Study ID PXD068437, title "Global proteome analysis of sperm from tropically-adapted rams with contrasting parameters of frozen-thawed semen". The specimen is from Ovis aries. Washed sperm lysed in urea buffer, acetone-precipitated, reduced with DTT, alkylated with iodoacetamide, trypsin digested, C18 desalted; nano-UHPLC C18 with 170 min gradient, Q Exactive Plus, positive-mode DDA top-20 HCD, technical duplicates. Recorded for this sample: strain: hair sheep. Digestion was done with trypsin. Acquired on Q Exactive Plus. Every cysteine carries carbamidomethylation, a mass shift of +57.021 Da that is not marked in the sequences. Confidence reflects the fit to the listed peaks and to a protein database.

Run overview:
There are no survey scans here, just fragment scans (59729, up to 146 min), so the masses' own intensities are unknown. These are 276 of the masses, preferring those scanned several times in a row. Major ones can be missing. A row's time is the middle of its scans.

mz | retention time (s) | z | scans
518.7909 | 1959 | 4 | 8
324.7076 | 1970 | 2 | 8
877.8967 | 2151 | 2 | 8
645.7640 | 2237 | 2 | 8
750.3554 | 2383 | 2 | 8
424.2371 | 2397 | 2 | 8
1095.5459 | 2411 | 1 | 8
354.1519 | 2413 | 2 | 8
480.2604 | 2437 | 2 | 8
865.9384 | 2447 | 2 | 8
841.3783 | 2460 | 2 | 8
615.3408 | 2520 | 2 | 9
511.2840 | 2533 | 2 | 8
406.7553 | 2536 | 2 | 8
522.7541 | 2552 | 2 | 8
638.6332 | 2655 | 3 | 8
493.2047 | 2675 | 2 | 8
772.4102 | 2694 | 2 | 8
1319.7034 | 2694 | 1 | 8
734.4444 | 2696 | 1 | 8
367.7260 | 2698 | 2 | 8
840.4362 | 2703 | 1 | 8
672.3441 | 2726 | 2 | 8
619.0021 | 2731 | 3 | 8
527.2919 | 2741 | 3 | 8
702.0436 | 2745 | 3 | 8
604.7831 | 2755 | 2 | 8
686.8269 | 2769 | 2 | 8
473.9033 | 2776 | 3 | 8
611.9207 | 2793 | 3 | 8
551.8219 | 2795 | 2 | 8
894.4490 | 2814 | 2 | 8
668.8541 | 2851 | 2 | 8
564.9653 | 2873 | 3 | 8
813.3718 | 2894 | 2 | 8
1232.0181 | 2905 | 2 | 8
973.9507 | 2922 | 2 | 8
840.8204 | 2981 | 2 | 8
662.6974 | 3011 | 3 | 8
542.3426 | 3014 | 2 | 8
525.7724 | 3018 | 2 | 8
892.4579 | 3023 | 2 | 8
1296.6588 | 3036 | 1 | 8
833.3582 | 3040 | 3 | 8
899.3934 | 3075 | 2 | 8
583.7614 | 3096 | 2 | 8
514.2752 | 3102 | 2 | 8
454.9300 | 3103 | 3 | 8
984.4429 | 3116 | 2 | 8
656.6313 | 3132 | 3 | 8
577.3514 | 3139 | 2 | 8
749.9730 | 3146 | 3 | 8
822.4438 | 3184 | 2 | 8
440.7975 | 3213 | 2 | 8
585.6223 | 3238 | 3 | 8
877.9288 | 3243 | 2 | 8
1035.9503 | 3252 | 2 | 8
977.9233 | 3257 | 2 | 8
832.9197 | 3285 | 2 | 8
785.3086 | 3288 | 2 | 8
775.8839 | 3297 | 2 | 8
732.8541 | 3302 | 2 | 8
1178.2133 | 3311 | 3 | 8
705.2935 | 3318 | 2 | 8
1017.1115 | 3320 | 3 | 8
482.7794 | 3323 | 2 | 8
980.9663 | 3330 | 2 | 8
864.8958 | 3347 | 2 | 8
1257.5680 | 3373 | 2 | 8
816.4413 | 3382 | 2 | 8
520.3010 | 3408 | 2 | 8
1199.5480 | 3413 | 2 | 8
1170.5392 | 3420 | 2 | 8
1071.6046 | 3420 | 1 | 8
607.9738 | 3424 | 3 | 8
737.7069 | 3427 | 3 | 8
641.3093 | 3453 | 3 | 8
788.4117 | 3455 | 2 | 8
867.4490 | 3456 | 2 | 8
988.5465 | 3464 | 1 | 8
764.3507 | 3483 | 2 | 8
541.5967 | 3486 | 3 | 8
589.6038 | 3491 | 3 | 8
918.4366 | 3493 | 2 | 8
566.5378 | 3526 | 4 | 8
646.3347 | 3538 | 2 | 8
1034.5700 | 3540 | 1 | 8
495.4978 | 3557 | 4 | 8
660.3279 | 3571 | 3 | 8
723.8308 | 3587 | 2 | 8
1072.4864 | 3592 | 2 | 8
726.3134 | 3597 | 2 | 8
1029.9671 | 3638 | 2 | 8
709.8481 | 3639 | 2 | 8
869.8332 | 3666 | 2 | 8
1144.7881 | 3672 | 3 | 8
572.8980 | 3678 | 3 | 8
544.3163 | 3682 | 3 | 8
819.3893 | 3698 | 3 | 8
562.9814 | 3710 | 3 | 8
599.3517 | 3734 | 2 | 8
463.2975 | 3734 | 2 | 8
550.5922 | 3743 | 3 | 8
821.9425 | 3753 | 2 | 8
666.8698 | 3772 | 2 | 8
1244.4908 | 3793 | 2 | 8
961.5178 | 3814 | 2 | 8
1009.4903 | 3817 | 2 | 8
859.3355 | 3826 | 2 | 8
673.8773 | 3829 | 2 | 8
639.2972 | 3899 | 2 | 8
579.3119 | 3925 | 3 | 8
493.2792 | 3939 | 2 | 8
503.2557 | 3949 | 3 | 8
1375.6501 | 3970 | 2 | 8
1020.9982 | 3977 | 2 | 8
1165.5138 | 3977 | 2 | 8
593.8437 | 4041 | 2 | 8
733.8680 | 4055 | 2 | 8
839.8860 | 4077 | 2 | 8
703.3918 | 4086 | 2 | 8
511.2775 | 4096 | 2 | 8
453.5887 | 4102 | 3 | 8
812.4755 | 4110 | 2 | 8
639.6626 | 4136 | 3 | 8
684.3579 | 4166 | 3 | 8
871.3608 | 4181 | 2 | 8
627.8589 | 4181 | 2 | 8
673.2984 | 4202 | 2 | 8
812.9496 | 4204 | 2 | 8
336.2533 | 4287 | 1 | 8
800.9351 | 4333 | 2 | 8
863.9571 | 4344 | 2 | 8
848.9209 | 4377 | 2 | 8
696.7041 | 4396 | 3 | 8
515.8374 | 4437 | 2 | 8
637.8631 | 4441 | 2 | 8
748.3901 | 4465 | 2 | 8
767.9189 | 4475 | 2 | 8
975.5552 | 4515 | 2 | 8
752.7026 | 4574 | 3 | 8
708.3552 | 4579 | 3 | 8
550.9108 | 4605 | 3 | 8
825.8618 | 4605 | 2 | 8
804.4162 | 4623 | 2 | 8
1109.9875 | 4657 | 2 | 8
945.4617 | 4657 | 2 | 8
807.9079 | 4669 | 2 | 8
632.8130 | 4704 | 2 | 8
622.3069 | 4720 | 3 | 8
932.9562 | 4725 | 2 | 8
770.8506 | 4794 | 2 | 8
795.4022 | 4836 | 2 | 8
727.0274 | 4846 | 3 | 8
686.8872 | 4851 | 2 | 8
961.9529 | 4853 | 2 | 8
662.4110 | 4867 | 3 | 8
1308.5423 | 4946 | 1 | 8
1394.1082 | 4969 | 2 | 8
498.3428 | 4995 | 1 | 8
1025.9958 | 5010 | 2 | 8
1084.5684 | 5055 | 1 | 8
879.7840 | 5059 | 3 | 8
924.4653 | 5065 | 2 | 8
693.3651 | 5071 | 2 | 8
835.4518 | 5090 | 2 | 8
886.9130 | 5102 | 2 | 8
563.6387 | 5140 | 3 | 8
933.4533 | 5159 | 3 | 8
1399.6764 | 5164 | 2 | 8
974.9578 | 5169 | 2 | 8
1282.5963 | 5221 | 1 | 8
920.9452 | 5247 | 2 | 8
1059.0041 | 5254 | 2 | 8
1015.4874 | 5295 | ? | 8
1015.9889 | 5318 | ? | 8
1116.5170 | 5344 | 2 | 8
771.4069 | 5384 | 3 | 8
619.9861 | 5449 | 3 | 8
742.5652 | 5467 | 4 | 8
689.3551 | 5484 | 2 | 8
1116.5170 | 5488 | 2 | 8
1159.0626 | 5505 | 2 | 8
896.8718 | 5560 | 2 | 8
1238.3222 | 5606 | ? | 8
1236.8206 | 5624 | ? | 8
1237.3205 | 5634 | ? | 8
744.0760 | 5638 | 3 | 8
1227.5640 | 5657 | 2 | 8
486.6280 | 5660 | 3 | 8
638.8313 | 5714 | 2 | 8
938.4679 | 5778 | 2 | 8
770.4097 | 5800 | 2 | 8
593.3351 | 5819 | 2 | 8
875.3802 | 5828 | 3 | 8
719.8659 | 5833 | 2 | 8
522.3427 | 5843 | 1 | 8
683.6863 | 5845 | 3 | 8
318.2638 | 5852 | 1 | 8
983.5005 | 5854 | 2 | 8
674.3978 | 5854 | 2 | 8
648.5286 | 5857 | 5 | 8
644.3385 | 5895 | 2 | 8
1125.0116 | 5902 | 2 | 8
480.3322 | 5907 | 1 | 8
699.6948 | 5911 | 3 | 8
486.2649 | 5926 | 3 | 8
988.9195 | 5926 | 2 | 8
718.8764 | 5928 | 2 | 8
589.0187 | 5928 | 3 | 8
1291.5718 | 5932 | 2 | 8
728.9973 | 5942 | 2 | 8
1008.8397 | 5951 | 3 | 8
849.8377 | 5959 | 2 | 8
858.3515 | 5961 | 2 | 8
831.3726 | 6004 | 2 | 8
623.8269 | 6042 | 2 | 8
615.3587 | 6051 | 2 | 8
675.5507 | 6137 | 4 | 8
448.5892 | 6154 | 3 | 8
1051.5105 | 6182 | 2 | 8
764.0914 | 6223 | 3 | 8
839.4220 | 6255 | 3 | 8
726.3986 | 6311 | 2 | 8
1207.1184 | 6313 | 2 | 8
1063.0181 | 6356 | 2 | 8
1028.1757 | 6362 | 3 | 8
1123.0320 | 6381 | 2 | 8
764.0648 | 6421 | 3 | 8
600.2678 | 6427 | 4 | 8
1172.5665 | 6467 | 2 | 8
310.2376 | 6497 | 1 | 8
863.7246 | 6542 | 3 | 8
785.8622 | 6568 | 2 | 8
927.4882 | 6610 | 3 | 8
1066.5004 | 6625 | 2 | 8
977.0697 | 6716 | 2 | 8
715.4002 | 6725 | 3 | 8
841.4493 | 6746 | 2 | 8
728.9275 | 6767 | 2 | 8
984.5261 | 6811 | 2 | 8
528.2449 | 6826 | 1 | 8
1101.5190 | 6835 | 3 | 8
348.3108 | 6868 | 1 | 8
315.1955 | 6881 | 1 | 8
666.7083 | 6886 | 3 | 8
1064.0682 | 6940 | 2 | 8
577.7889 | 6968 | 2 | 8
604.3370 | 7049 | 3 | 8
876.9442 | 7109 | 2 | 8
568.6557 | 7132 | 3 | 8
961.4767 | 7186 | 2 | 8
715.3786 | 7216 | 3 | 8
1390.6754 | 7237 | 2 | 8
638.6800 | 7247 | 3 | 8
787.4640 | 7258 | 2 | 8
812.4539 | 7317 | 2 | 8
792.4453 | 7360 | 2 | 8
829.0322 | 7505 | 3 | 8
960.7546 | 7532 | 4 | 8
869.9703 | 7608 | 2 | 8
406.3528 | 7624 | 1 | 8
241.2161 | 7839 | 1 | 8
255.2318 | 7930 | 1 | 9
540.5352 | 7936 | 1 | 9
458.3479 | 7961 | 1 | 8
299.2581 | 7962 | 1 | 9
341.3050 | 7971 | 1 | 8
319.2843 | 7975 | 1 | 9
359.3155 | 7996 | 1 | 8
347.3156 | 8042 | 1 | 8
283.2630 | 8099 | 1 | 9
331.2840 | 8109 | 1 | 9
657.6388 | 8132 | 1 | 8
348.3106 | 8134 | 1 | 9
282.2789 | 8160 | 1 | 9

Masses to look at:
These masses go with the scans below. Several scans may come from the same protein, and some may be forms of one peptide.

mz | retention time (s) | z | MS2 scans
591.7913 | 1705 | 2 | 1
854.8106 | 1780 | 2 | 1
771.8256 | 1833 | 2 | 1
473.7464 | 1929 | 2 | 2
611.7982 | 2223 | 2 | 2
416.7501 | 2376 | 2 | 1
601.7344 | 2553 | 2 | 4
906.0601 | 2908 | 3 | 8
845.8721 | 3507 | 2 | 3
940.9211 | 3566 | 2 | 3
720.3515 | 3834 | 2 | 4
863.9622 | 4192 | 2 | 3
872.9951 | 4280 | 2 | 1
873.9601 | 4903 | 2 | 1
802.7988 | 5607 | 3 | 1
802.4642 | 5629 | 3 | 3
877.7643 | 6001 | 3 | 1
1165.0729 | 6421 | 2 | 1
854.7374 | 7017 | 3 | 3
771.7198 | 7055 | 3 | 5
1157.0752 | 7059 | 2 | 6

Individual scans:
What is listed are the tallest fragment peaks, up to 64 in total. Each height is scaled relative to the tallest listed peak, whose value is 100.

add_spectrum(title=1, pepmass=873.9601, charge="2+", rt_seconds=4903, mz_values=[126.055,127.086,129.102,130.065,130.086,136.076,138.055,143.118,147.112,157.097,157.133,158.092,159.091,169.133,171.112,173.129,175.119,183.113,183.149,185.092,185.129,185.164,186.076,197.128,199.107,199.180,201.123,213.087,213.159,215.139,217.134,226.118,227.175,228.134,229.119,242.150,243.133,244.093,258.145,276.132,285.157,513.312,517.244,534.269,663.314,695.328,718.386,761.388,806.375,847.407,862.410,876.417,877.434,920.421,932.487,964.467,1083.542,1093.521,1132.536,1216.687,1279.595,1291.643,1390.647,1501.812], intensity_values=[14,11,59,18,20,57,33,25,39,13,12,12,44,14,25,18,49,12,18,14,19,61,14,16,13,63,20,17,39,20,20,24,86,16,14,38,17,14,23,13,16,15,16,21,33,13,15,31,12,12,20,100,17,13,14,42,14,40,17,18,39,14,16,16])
ID: LILQWESTIEQMQK - very high
Source protein: Coiled-coil domain-containing protein 39 (JEQ12_001570, A0A836AF34)
Ion assignments: 147.112 y1; 534.269 y4; 663.314 y5; 877.434 y7; 964.467 y8; 1093.521 y9; 1279.595 y10; 227.175 b2; 129.102 y1-H2O; 130.086 y1-NH3; 258.145 y2-NH3; 517.244 y4-NH3; 695.328 y11-H2O 2+; 199.180 a2; 159.091 immonium W

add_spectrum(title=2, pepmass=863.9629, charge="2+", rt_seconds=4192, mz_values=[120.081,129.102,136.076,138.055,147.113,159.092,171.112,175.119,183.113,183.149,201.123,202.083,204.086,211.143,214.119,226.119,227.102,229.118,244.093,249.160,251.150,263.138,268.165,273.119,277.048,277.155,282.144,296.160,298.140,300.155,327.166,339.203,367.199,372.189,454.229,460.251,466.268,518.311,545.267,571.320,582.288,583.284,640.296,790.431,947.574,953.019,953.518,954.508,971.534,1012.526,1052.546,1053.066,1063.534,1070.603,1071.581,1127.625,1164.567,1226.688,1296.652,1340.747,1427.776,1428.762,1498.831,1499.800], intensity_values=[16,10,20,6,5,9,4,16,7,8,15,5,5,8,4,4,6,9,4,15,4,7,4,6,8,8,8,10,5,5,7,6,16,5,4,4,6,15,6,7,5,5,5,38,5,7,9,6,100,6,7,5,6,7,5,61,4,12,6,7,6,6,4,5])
ID: EVASNVGVPLQDLMVR - very high
Source protein: Aspartyl aminopeptidase (JEQ12_009877, A0A836ABY1)
Ion assignments: 175.119 y1; 518.311 y4; 971.534 y8; 1070.603 y9; 1127.625 y10; 1226.688 y11; 1427.776 y13; 229.118 b2; 300.155 b3; 953.518 y8-H2O; 954.508 y8-NH3; 790.431 y15-H2O 2+; 282.144 b3-H2O; 582.288 b6-H2O; 640.296 b7-NH3; 201.123 a2; 171.112 VA internal; 183.149 PL-CO internal; 202.083 SN internal; 211.143 PL internal; 214.119 NV internal; 244.093 QD internal; 273.119 ASN internal; 339.203 PLQ internal; 372.189 VASN internal; 454.229 PLQD internal

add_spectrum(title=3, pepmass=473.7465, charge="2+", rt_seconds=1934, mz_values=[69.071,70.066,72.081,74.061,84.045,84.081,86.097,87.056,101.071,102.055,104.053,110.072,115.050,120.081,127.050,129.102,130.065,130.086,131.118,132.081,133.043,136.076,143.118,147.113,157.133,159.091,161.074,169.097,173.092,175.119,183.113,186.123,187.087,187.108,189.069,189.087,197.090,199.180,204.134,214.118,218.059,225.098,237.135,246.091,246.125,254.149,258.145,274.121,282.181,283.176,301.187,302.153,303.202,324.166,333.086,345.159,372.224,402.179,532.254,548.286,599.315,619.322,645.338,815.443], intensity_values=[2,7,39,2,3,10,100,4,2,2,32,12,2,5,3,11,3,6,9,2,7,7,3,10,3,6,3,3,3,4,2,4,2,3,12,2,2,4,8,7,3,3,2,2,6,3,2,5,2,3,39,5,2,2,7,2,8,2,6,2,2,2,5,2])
ID: MGIICAPGK - very high
Source protein: Uncharacterized protein (LOC101115734, A0AC11CWQ1)
Ion assignments: 147.113 y1; 204.134 y2; 301.187 y3; 372.224 y4; 532.254 y5; 645.338 y6; 815.443 y8; 189.069 b2; 302.153 b3; 129.102 y1-H2O; 130.086 y1-NH3; 186.123 y2-H2O; 187.108 y2-NH3; 283.176 y3-H2O; 161.074 a2; 169.097 AP internal; 246.125 IC-CO internal; 274.121 IC internal; 345.159 ICA internal; 70.066 immonium P; 84.081 immonium K-NH3; 86.097 immonium L/I; 104.053 immonium M; 133.043 immonium C(cam)

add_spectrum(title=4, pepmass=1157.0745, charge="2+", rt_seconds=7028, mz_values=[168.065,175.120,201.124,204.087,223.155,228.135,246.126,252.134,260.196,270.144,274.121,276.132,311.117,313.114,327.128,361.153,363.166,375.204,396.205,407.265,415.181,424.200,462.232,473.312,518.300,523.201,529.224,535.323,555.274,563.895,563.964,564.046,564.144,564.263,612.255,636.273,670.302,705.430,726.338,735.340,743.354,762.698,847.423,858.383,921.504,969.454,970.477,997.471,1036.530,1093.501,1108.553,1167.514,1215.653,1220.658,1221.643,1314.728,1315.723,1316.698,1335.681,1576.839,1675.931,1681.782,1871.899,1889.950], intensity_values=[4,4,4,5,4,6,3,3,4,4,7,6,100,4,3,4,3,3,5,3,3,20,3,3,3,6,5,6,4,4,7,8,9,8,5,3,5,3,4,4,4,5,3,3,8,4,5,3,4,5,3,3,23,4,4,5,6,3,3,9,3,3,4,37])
ID: [Acetyl]-MHIPESLQDLADSEAVQFLK - very high
Source protein: Synaptogyrin 4 (SYNGR4, A0AC11BVD5)
Ion assignments: 260.196 y2; 407.265 y3; 535.323 y4; 705.430 y6; 921.504 y8; 1036.530 y9; 1220.658 y11; 1335.681 y12; 1889.950 y17; 311.117 b2; 424.200 b3; 1093.501 b9; 518.300 y4-NH3; 396.205 a3; 201.124 SL internal; 228.135 VQ internal; 276.132 QF internal; 375.204 VQF internal; 415.181 DLAD internal; 555.274 PESLQ internal; 670.302 PESLQD internal
Probable co-eluting peptide: LCSFQVYVVPWMNTINLVK [z=2] - 274.121 b2; 361.153 b3; 1215.653 y10; 1314.728 y11; 1675.931 y14

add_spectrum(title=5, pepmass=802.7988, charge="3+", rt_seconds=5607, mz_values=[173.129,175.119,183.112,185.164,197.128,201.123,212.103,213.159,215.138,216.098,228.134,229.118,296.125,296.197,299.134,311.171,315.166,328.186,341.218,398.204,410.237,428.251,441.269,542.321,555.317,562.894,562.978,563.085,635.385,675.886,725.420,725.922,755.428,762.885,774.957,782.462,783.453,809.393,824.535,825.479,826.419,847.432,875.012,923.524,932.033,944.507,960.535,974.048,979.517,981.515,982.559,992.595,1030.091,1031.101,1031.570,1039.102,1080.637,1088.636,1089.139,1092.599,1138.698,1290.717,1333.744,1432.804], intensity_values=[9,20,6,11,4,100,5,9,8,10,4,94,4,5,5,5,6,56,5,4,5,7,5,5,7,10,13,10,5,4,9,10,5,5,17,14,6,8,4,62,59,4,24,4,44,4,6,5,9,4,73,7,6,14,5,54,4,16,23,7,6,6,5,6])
ID: VEVVSHRATLLAPGTSRGTLALR with an M+2 precursor - low
Source protein: Arrestin domain containing 2 (ARRDC2, A0AC11B363), if the peptide is right
Ion assignments: 175.119 y1; 1039.102 y20 2+; 1088.636 y21 2+; 229.118 b2; 328.186 b3; 1030.091 y20-H2O 2+; 201.123 a2; 1089.139 y21 2+ iso1

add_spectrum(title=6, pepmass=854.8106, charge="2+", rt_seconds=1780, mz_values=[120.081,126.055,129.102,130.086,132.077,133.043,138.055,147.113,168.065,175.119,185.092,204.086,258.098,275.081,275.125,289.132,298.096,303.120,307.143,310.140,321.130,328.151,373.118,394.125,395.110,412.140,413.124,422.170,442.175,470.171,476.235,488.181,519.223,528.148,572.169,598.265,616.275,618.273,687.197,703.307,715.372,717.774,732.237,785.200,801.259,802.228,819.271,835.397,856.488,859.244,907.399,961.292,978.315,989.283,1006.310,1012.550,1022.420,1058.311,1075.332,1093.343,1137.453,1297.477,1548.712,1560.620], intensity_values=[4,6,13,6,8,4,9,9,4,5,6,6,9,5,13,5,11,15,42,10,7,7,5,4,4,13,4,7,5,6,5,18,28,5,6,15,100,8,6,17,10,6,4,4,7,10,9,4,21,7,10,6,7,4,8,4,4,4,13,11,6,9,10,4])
ID: NCHCDDGFSPPDCK - very high
Source protein: Uncharacterized protein (LOC101115734, A0AC11CWQ1)
Ion assignments: 147.113 y1; 307.143 y2; 422.170 y3; 519.223 y4; 616.275 y5; 703.307 y6; 907.399 y8; 1022.420 y9; 1137.453 y10; 1297.477 y11; 717.774 y12 2+; 275.081 b2; 412.140 b3; 572.169 b4; 687.197 b5; 802.228 b6; 859.244 b7; 1006.310 b8; 1093.343 b9; 129.102 y1-H2O; 130.086 y1-NH3; 289.132 y2-H2O; 598.265 y5-H2O; 394.125 b3-H2O; 395.110 b3-NH3; 785.200 b6-NH3; 989.283 b8-NH3; 1075.332 b9-H2O; 978.315 a8; 185.092 SP internal; 298.096 CH internal; 310.140 PPD internal; 373.118 PDC internal; 413.124 HCD internal; 470.171 PPDC internal; 528.148 HCDD internal; 120.081 immonium F; 133.043 immonium C(cam)

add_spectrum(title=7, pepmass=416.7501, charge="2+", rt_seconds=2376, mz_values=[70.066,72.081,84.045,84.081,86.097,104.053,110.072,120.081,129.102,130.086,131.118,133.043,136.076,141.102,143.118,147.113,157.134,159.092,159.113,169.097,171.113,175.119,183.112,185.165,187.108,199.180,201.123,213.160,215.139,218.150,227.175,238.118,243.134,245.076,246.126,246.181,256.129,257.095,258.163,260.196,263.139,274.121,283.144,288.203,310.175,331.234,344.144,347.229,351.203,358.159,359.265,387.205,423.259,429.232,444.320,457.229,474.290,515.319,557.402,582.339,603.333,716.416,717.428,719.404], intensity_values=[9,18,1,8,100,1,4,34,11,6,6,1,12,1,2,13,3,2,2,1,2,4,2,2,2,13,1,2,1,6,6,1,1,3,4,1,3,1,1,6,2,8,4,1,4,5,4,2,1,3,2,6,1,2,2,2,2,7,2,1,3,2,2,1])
ID: no peptide assigned

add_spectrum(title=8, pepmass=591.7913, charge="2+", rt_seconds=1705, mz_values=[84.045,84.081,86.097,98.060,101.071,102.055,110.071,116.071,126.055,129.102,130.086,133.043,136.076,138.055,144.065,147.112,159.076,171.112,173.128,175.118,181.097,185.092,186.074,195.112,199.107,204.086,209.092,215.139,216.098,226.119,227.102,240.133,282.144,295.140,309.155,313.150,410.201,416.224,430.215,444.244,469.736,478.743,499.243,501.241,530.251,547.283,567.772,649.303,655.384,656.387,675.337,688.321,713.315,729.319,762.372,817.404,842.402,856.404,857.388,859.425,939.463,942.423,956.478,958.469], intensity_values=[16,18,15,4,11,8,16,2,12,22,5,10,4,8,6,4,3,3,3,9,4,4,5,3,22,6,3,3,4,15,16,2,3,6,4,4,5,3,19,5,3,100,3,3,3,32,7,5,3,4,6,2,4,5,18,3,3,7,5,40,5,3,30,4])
ID: PTQPADEPAEK - moderate
Source protein: Proteasome subunit alpha type-1 (JEQ12_006056, A0A835ZT31), if the peptide is right
Ion assignments: 147.112 y1; 444.244 y4; 856.404 y8; 199.107 b2; 129.102 y1-H2O; 130.086 y1-NH3; 181.097 b2-H2O; 309.155 b3-H2O; 171.112 a2; 84.045 immonium E-H2O; 84.081 immonium K-NH3; 101.071 immonium Q; 102.055 immonium E

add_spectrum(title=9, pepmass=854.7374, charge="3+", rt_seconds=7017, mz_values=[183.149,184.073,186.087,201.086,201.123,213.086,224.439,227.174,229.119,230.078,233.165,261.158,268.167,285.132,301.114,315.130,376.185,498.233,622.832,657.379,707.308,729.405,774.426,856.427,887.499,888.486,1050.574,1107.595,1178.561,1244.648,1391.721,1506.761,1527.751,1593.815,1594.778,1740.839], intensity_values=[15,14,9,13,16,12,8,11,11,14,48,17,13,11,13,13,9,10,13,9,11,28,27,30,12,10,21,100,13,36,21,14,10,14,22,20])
ID: no confident match

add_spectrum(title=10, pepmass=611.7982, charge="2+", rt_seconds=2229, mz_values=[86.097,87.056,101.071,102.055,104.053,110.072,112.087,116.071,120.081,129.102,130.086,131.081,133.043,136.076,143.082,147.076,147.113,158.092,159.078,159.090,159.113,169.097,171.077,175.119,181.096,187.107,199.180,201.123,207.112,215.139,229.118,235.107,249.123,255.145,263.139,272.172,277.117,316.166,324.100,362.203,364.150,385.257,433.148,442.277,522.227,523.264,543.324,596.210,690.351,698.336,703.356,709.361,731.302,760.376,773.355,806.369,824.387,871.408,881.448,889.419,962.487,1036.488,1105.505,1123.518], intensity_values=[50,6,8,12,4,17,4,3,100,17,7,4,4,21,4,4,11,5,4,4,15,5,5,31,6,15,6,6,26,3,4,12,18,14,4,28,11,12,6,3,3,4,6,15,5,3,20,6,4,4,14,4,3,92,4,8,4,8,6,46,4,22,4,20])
ID: VSFEGCTGLPR - very high
Source protein: Cadherin 1 (CDH1, A0AC11BEU8)
Ion assignments: 175.119 y1; 272.172 y2; 385.257 y3; 442.277 y4; 543.324 y5; 703.356 y6; 760.376 y7; 889.419 y8; 1036.488 y9; 1123.518 y10; 187.107 b2; 158.092 y1-NH3; 255.145 y2-NH3; 871.408 y8-H2O; 1105.505 y10-H2O; 169.097 b2-H2O; 316.166 b3-H2O; 159.113 a2; 131.081 TG-CO internal; 159.078 TG internal; 207.112 SF-CO internal; 235.107 SF internal; 249.123 FE-CO internal; 277.117 FE internal; 364.150 SFE internal; 86.097 immonium L/I; 102.055 immonium E; 112.087 immonium R-NH3; 120.081 immonium F; 133.043 immonium C(cam)

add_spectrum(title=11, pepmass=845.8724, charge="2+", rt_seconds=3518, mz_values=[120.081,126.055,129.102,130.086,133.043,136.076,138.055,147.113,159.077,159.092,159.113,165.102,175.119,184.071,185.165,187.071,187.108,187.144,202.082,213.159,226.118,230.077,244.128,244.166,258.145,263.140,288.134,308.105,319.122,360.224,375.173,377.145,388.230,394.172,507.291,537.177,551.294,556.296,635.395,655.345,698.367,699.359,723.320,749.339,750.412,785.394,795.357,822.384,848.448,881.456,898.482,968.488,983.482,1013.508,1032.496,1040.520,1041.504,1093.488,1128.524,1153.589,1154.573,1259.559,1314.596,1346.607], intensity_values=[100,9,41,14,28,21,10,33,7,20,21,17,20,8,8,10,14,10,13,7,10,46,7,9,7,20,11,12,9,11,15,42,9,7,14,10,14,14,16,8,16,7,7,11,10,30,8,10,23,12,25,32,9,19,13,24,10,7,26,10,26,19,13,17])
ID: NDFCWSMDKFNVK - very high
Source protein: Uncharacterized protein (LOC101115734, A0AC11CWQ1)
Ion assignments: 147.113 y1; 360.224 y3; 507.291 y4; 750.412 y6; 881.456 y7; 968.488 y8; 1154.573 y9; 1314.596 y10; 230.077 b2; 377.145 b3; 537.177 b4; 129.102 y1-H2O; 130.086 y1-NH3; 202.082 a2; 120.081 immonium F; 133.043 immonium C(cam); 159.092 immonium W

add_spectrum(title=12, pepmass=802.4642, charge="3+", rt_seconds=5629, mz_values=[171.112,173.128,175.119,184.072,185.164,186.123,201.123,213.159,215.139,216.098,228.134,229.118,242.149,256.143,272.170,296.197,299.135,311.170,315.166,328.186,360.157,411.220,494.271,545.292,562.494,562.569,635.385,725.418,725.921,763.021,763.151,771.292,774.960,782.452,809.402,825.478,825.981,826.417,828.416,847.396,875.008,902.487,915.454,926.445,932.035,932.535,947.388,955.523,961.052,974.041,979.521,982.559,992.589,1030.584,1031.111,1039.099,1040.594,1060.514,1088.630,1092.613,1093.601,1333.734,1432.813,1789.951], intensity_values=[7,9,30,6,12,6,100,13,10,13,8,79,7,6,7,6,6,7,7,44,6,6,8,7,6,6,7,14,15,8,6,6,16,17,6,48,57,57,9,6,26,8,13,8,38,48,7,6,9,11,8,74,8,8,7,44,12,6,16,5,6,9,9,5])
ID: VEVVSHRATLLAPGTSRGTLALR with an M+1 precursor - low
Source protein: Arrestin domain containing 2 (ARRDC2, A0AC11B363), if the peptide is right
Ion assignments: 175.119 y1; 1039.099 y20 2+; 1088.630 y21 2+; 229.118 b2; 328.186 b3; 979.521 b9; 1092.613 b10; 1030.584 y20-NH3 2+; 201.123 a2

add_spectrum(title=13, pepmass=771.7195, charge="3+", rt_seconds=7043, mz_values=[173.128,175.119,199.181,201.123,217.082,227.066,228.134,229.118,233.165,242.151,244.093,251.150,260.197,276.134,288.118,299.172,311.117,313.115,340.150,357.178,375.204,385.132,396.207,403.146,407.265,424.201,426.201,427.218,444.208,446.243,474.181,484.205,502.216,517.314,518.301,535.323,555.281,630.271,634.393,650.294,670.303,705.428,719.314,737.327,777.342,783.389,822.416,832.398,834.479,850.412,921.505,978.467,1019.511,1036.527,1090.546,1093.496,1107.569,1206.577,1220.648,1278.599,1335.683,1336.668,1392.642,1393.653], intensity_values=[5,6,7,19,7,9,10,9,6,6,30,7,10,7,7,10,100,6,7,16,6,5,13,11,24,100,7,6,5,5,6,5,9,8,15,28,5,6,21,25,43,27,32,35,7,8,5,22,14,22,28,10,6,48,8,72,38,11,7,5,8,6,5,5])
Same neutral mass as scan 4, in a different charge state and at about the same time. Shared peaks include scan 4's y2, y3, y4, y6, y8, y9, y11 and y12.
ID: [Acetyl]-MHIPESLQDLADSEAVQFLK - very high
Source protein: Synaptogyrin 4 (SYNGR4, A0AC11BVD5)
Ion assignments: 260.197 y2; 407.265 y3; 535.323 y4; 634.393 y5; 705.428 y6; 834.479 y7; 921.505 y8; 1036.527 y9; 1107.569 y10; 1220.648 y11; 1335.683 y12; 311.117 b2; 424.201 b3; 650.294 b5; 737.327 b6; 850.412 b7; 978.467 b8; 1093.496 b9; 1206.577 b10; 1392.642 b12; 517.314 y4-H2O; 518.301 y4-NH3; 1019.511 y9-NH3; 1090.546 y10-NH3; 719.314 b6-H2O; 832.398 b7-H2O; 396.207 a3; 822.416 a7; 173.128 SL-CO internal; 201.123 SL internal; 217.082 ES internal; 228.134 VQ internal; 229.118 DL internal; 242.151 LQ internal; 244.093 QD internal; 251.150 HI internal; 276.134 QF internal; 288.118 SEA internal; 299.172 AVQ internal; 357.178 LQD internal; 375.204 VQF internal; 403.146 ADSE internal; 427.218 IPES internal; 444.208 SLQD internal; 670.303 PESLQD internal; 1393.653 b12 iso1

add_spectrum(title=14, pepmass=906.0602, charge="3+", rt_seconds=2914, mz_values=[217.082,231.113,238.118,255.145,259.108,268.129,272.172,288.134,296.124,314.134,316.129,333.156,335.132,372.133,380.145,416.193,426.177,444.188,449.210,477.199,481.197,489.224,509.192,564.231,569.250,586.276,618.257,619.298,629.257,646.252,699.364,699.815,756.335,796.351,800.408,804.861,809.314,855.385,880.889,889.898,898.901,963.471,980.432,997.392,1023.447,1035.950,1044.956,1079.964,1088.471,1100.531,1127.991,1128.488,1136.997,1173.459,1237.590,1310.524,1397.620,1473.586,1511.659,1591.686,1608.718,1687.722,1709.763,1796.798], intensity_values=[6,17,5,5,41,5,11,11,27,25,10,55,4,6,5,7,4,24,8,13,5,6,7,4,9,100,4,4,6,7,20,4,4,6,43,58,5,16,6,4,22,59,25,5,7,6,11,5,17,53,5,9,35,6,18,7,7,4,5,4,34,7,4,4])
ID: no reliable match

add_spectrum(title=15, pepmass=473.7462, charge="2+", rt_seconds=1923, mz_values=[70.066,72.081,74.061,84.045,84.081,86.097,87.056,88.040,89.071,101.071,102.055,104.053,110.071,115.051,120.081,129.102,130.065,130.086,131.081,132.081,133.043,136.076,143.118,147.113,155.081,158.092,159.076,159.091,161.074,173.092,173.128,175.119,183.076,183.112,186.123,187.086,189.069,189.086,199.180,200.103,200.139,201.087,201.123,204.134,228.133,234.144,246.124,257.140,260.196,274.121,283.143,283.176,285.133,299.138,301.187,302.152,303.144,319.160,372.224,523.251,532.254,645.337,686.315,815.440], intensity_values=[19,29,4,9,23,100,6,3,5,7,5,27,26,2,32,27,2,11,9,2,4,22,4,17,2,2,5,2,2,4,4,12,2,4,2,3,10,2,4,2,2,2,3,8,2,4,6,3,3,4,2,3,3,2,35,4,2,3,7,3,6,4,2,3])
Same precursor as scan 3 and at about the same time. The peaks in common include scan 3's b3, y1, y2, y3, y4, y5, y6 and y8.
ID: MGIICAPGK - very high
Source protein: Uncharacterized protein (LOC101115734, A0AC11CWQ1)
Ion assignments: 147.113 y1; 204.134 y2; 301.187 y3; 372.224 y4; 532.254 y5; 645.337 y6; 815.440 y8; 189.069 b2; 302.152 b3; 129.102 y1-H2O; 130.086 y1-NH3; 186.123 y2-H2O; 283.176 y3-H2O; 161.074 a2; 155.081 PG internal; 274.121 IC internal; 70.066 immonium P; 84.081 immonium K-NH3; 86.097 immonium L/I; 104.053 immonium M; 133.043 immonium C(cam)

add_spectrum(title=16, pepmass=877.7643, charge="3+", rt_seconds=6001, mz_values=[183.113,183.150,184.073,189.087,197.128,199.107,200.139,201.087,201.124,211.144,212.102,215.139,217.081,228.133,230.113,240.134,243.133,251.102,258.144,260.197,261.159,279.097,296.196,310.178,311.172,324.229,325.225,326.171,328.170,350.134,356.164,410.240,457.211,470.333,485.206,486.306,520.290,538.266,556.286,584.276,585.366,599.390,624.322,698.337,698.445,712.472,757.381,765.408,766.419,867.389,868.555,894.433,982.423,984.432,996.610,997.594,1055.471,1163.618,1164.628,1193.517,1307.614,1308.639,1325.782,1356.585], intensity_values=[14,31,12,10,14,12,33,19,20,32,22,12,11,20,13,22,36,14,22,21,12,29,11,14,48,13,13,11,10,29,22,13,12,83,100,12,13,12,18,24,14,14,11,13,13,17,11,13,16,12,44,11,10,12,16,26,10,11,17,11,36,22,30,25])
ID: YDAMALGNHEFDNGVEGLIDPLLK - high
Source protein: 5'-nucleotidase ecto (NT5E, A0AC11AXC4)
Ion assignments: 260.197 y2; 470.333 y4; 585.366 y5; 698.445 y6; 868.555 y8; 997.594 y9; 765.408 y14 2+; 279.097 b2; 350.134 b3; 251.102 a2; 324.229 PLL internal; 326.171 IDP internal

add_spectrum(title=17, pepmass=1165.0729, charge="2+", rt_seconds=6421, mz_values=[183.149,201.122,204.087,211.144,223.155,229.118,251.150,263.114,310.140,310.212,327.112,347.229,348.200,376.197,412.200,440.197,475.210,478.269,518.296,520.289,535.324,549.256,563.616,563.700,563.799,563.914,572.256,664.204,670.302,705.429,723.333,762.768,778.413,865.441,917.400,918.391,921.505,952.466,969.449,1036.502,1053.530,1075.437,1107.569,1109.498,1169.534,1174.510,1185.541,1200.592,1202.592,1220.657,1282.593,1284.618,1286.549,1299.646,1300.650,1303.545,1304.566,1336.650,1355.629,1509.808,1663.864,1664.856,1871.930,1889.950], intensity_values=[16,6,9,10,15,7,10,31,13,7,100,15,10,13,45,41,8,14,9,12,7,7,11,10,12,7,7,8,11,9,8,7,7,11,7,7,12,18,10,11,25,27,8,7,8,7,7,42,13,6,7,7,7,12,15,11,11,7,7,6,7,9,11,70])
Relative to scan 13, this peptide measures about 15.99 Da heavier. Shared peaks include scan 13's y4, y6, y8, y10 and y11. Moved by the same mass: that scan's b2 to 327.112, b3 to 440.197, b9 to 1109.498.
ID: [Acetyl]-M[Oxidation]HIPESLQDLADSEAVQFLK - high
Source protein: Synaptogyrin 4 (SYNGR4, A0AC11BVD5)
Ion assignments: 535.324 y4; 705.429 y6; 921.505 y8; 1107.569 y10; 1220.657 y11; 1663.864 y15; 1889.950 y17; 327.112 b2; 440.197 b3; 1109.498 b9; 518.296 y4-NH3; 1871.930 y17-H2O; 263.114 b2-CH4SO; 376.197 b3-CH4SO; 412.200 a3; 670.302 PESLQD internal; 1664.856 y15 iso1

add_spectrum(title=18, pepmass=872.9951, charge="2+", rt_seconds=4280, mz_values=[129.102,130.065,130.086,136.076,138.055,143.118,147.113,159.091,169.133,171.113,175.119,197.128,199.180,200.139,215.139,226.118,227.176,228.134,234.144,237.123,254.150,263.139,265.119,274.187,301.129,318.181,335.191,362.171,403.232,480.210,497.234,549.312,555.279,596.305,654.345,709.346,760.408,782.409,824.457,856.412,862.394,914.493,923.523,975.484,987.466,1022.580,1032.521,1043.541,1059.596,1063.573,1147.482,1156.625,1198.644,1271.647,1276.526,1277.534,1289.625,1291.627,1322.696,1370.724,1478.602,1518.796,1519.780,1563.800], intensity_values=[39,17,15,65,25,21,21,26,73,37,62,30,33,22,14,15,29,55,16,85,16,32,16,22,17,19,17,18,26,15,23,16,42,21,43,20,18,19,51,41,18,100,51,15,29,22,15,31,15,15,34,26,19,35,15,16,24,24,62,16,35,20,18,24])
ID: ILPVGNEVVGIVGYTSK - very high
Source protein: 5'-nucleotidase ecto (NT5E, A0AC11AXC4)
Ion assignments: 147.113 y1; 234.144 y2; 335.191 y3; 555.279 y5; 654.345 y6; 824.457 y8; 923.523 y9; 1022.580 y10; 1322.696 y13; 1518.796 y15; 227.176 b2; 129.102 y1-H2O; 130.086 y1-NH3; 199.180 a2; 254.150 PVG internal; 497.234 PVGNE internal; 596.305 PVGNEV internal; 136.076 immonium Y

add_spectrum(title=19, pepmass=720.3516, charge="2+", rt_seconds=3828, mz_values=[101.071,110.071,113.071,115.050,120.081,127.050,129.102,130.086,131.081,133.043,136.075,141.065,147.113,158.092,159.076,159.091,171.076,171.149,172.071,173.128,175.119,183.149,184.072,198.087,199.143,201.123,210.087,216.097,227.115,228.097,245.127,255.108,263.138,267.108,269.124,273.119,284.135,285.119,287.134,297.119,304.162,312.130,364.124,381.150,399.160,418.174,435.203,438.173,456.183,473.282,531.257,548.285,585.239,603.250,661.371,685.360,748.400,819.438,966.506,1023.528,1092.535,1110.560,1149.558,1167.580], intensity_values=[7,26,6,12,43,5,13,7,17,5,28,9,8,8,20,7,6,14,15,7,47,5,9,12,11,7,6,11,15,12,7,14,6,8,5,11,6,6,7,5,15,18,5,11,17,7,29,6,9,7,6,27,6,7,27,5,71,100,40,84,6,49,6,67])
ID: not identified

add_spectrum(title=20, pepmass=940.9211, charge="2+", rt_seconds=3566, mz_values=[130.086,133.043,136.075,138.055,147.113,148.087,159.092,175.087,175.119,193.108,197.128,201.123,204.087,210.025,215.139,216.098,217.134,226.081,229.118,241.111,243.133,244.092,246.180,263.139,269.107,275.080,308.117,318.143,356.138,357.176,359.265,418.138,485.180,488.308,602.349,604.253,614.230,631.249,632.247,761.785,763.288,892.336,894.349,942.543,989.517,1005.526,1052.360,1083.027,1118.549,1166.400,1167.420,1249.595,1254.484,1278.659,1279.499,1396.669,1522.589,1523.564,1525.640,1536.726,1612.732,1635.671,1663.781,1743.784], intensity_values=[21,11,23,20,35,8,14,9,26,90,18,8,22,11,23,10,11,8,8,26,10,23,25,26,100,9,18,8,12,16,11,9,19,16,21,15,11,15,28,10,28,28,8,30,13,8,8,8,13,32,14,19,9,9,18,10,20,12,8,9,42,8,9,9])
ID: HMSEFMECNLNELVK - very high
Source protein: Proteasome subunit alpha type-1 (JEQ12_006056, A0A835ZT31)
Ion assignments: 147.113 y1; 246.180 y2; 359.265 y3; 488.308 y4; 602.349 y5; 989.517 y8; 1118.549 y9; 1249.595 y10; 1396.669 y11; 1612.732 y13; 1743.784 y14; 269.107 b2; 356.138 b3; 485.180 b4; 632.247 b5; 763.288 b6; 892.336 b7; 1052.360 b8; 1166.400 b9; 1279.499 b10; 1522.589 b12; 761.785 b12 2+; 1635.671 b13; 130.086 y1-NH3; 631.249 b10-H2O 2+; 241.111 a2; 604.253 a5; 215.139 EL-CO internal; 216.098 NE-CO internal; 226.081 NE-H2O internal; 243.133 EL internal; 244.092 NE internal; 275.080 CN internal; 357.176 LNE internal; 133.043 immonium C(cam)

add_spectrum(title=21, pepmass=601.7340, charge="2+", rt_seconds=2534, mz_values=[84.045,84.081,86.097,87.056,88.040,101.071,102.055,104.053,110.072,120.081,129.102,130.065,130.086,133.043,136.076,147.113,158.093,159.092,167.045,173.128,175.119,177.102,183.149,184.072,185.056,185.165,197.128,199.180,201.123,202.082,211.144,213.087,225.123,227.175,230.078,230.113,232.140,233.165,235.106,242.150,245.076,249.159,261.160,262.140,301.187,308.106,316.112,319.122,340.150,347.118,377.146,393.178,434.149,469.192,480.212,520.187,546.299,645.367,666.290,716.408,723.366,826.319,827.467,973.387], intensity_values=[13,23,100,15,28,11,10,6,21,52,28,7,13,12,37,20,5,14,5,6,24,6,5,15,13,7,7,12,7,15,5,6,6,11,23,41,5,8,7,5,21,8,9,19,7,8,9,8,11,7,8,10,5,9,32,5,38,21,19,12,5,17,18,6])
Relative to scan 11, this peptide measures about 488.28 Da lighter. Recurring here: that scan's b2, b3 and y1. Moved by the same mass: scan 11's y6 to 262.140 (y2 here), y7 to 393.178 (y3 here), y8 to 480.212 (y4 here), y9 to 666.290 (y5 here), y10 to 826.319 (y6 here).
ID: NDFCWSMDK - very high
Source protein: Uncharacterized protein (LOC101115734, A0AC11CWQ1)
Ion assignments: 147.113 y1; 262.140 y2; 393.178 y3; 480.212 y4; 666.290 y5; 826.319 y6; 973.387 y7; 230.078 b2; 377.146 b3; 129.102 y1-H2O; 130.086 y1-NH3; 87.056 a1; 202.082 a2; 434.149 CWS internal; 520.187 WSMD internal; 84.081 immonium K-NH3; 88.040 immonium D; 104.053 immonium M; 120.081 immonium F; 133.043 immonium C(cam); 159.092 immonium W

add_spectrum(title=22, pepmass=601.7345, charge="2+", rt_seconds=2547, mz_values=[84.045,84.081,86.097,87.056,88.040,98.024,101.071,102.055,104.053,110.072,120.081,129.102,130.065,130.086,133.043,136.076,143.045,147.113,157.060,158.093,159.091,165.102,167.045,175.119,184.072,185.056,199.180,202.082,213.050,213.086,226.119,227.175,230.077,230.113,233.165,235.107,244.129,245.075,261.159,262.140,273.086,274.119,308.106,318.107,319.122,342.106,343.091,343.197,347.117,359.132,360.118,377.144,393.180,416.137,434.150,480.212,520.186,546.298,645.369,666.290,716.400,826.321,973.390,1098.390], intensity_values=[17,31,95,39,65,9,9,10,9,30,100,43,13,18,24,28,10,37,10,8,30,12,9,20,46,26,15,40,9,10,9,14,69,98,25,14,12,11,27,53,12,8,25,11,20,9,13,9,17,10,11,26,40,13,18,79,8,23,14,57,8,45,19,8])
Same precursor as scan 21 and at about the same time. Recurring here: that scan's b3, y1, y2, y3, y4, y5, y6 and y7.
ID: NDFCWSMDK - very high
Source protein: Uncharacterized protein (LOC101115734, A0AC11CWQ1)
Ion assignments: 147.113 y1; 262.140 y2; 393.180 y3; 480.212 y4; 666.290 y5; 826.321 y6; 973.390 y7; 230.077 b2; 377.144 b3; 129.102 y1-H2O; 130.086 y1-NH3; 244.129 y2-H2O; 213.050 b2-NH3; 359.132 b3-H2O; 360.118 b3-NH3; 87.056 a1; 202.082 a2; 274.119 WS internal; 308.106 FC internal; 319.122 CW-CO internal; 347.117 CW internal; 416.137 CWS-H2O internal; 434.150 CWS internal; 520.186 WSMD internal; 84.081 immonium K-NH3; 88.040 immonium D; 104.053 immonium M; 120.081 immonium F; 133.043 immonium C(cam); 159.091 immonium W

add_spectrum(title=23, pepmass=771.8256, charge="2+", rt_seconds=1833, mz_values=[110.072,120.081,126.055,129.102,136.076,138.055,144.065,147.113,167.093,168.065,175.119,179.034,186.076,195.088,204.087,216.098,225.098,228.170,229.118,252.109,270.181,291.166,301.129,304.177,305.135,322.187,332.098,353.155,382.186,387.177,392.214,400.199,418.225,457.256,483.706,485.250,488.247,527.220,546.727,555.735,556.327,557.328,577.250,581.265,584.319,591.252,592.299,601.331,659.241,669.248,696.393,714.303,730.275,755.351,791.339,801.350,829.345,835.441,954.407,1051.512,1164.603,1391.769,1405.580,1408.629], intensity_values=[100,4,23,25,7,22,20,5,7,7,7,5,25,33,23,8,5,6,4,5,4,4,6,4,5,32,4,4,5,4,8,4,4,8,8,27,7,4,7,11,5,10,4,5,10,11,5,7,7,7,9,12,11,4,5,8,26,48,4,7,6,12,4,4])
ID: HGGYEDAVHSGALDD - very high
Source protein: T-complex 1 (TCP1, A0AC11B4M4)
Ion assignments: 577.250 y6; 714.303 y7; 1405.580 y14; 195.088 b2; 252.109 b3; 659.241 b6; 730.275 b7; 829.345 b8; 483.706 b9 2+; 527.220 b10 2+; 555.735 b11 2+; 591.252 b12 2+; 546.727 b11-H2O 2+; 167.093 a2; 801.350 a8; 216.098 SGA internal; 353.155 HSGA internal; 110.072 immonium H; 136.076 immonium Y

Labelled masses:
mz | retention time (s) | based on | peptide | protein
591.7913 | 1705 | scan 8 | PTQPADEPAEK (uncertain) | Proteasome subunit alpha type-1 (A0A835ZT31), if the peptide is right
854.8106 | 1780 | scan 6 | NCHCDDGFSPPDCK | Uncharacterized protein (A0AC11CWQ1)
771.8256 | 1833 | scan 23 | HGGYEDAVHSGALDD | TCP1
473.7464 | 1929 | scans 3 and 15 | MGIICAPGK | Uncharacterized protein (A0AC11CWQ1)
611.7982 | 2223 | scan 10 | VSFEGCTGLPR | CDH1
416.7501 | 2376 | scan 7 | unassigned | -
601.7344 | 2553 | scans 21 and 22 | NDFCWSMDK | Uncharacterized protein (A0AC11CWQ1)
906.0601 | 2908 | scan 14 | unassigned | -
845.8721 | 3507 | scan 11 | NDFCWSMDKFNVK | Uncharacterized protein (A0AC11CWQ1)
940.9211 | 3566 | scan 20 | HMSEFMECNLNELVK | Proteasome subunit alpha type-1 (A0A835ZT31)
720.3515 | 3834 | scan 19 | unassigned | -
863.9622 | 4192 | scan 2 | EVASNVGVPLQDLMVR | Aspartyl aminopeptidase (A0A836ABY1)
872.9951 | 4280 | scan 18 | ILPVGNEVVGIVGYTSK | NT5E
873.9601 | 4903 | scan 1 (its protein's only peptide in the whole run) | LILQWESTIEQMQK | Coiled-coil domain-containing protein 39 (A0A836AF34) (rests on one peptide)
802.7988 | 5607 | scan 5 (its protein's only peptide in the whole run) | VEVVSHRATLLAPGTSRGTLALR with an M+2 precursor (uncertain) | ARRDC2, if the peptide is right (rests on one peptide)
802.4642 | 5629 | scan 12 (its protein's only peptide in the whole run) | VEVVSHRATLLAPGTSRGTLALR with an M+1 precursor (uncertain) | ARRDC2, if the peptide is right (rests on one peptide)
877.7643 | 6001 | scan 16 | YDAMALGNHEFDNGVEGLIDPLLK | NT5E
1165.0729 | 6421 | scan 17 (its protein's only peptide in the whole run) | [Acetyl]-M[Oxidation]HIPESLQDLADSEAVQFLK | SYNGR4 (rests on one peptide)
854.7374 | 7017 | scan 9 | unassigned | -
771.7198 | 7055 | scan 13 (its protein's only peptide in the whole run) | [Acetyl]-MHIPESLQDLADSEAVQFLK | SYNGR4 (rests on one peptide)
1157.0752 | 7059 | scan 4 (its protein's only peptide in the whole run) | [Acetyl]-MHIPESLQDLADSEAVQFLK | SYNGR4 (rests on one peptide)

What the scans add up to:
- Scans 3, 6, 11, 15, 21 and 22: 4 peptides of Uncharacterized protein (LOC101115734, A0AC11CWQ1). These scans cover residues 627-639, 649-657 and 691-704 of its 820 residues.
- Scans 16 and 18: 2 peptides of 5'-nucleotidase ecto (NT5E, A0AC11AXC4). These scans cover residues 110-133 and 163-179 of its 574 residues.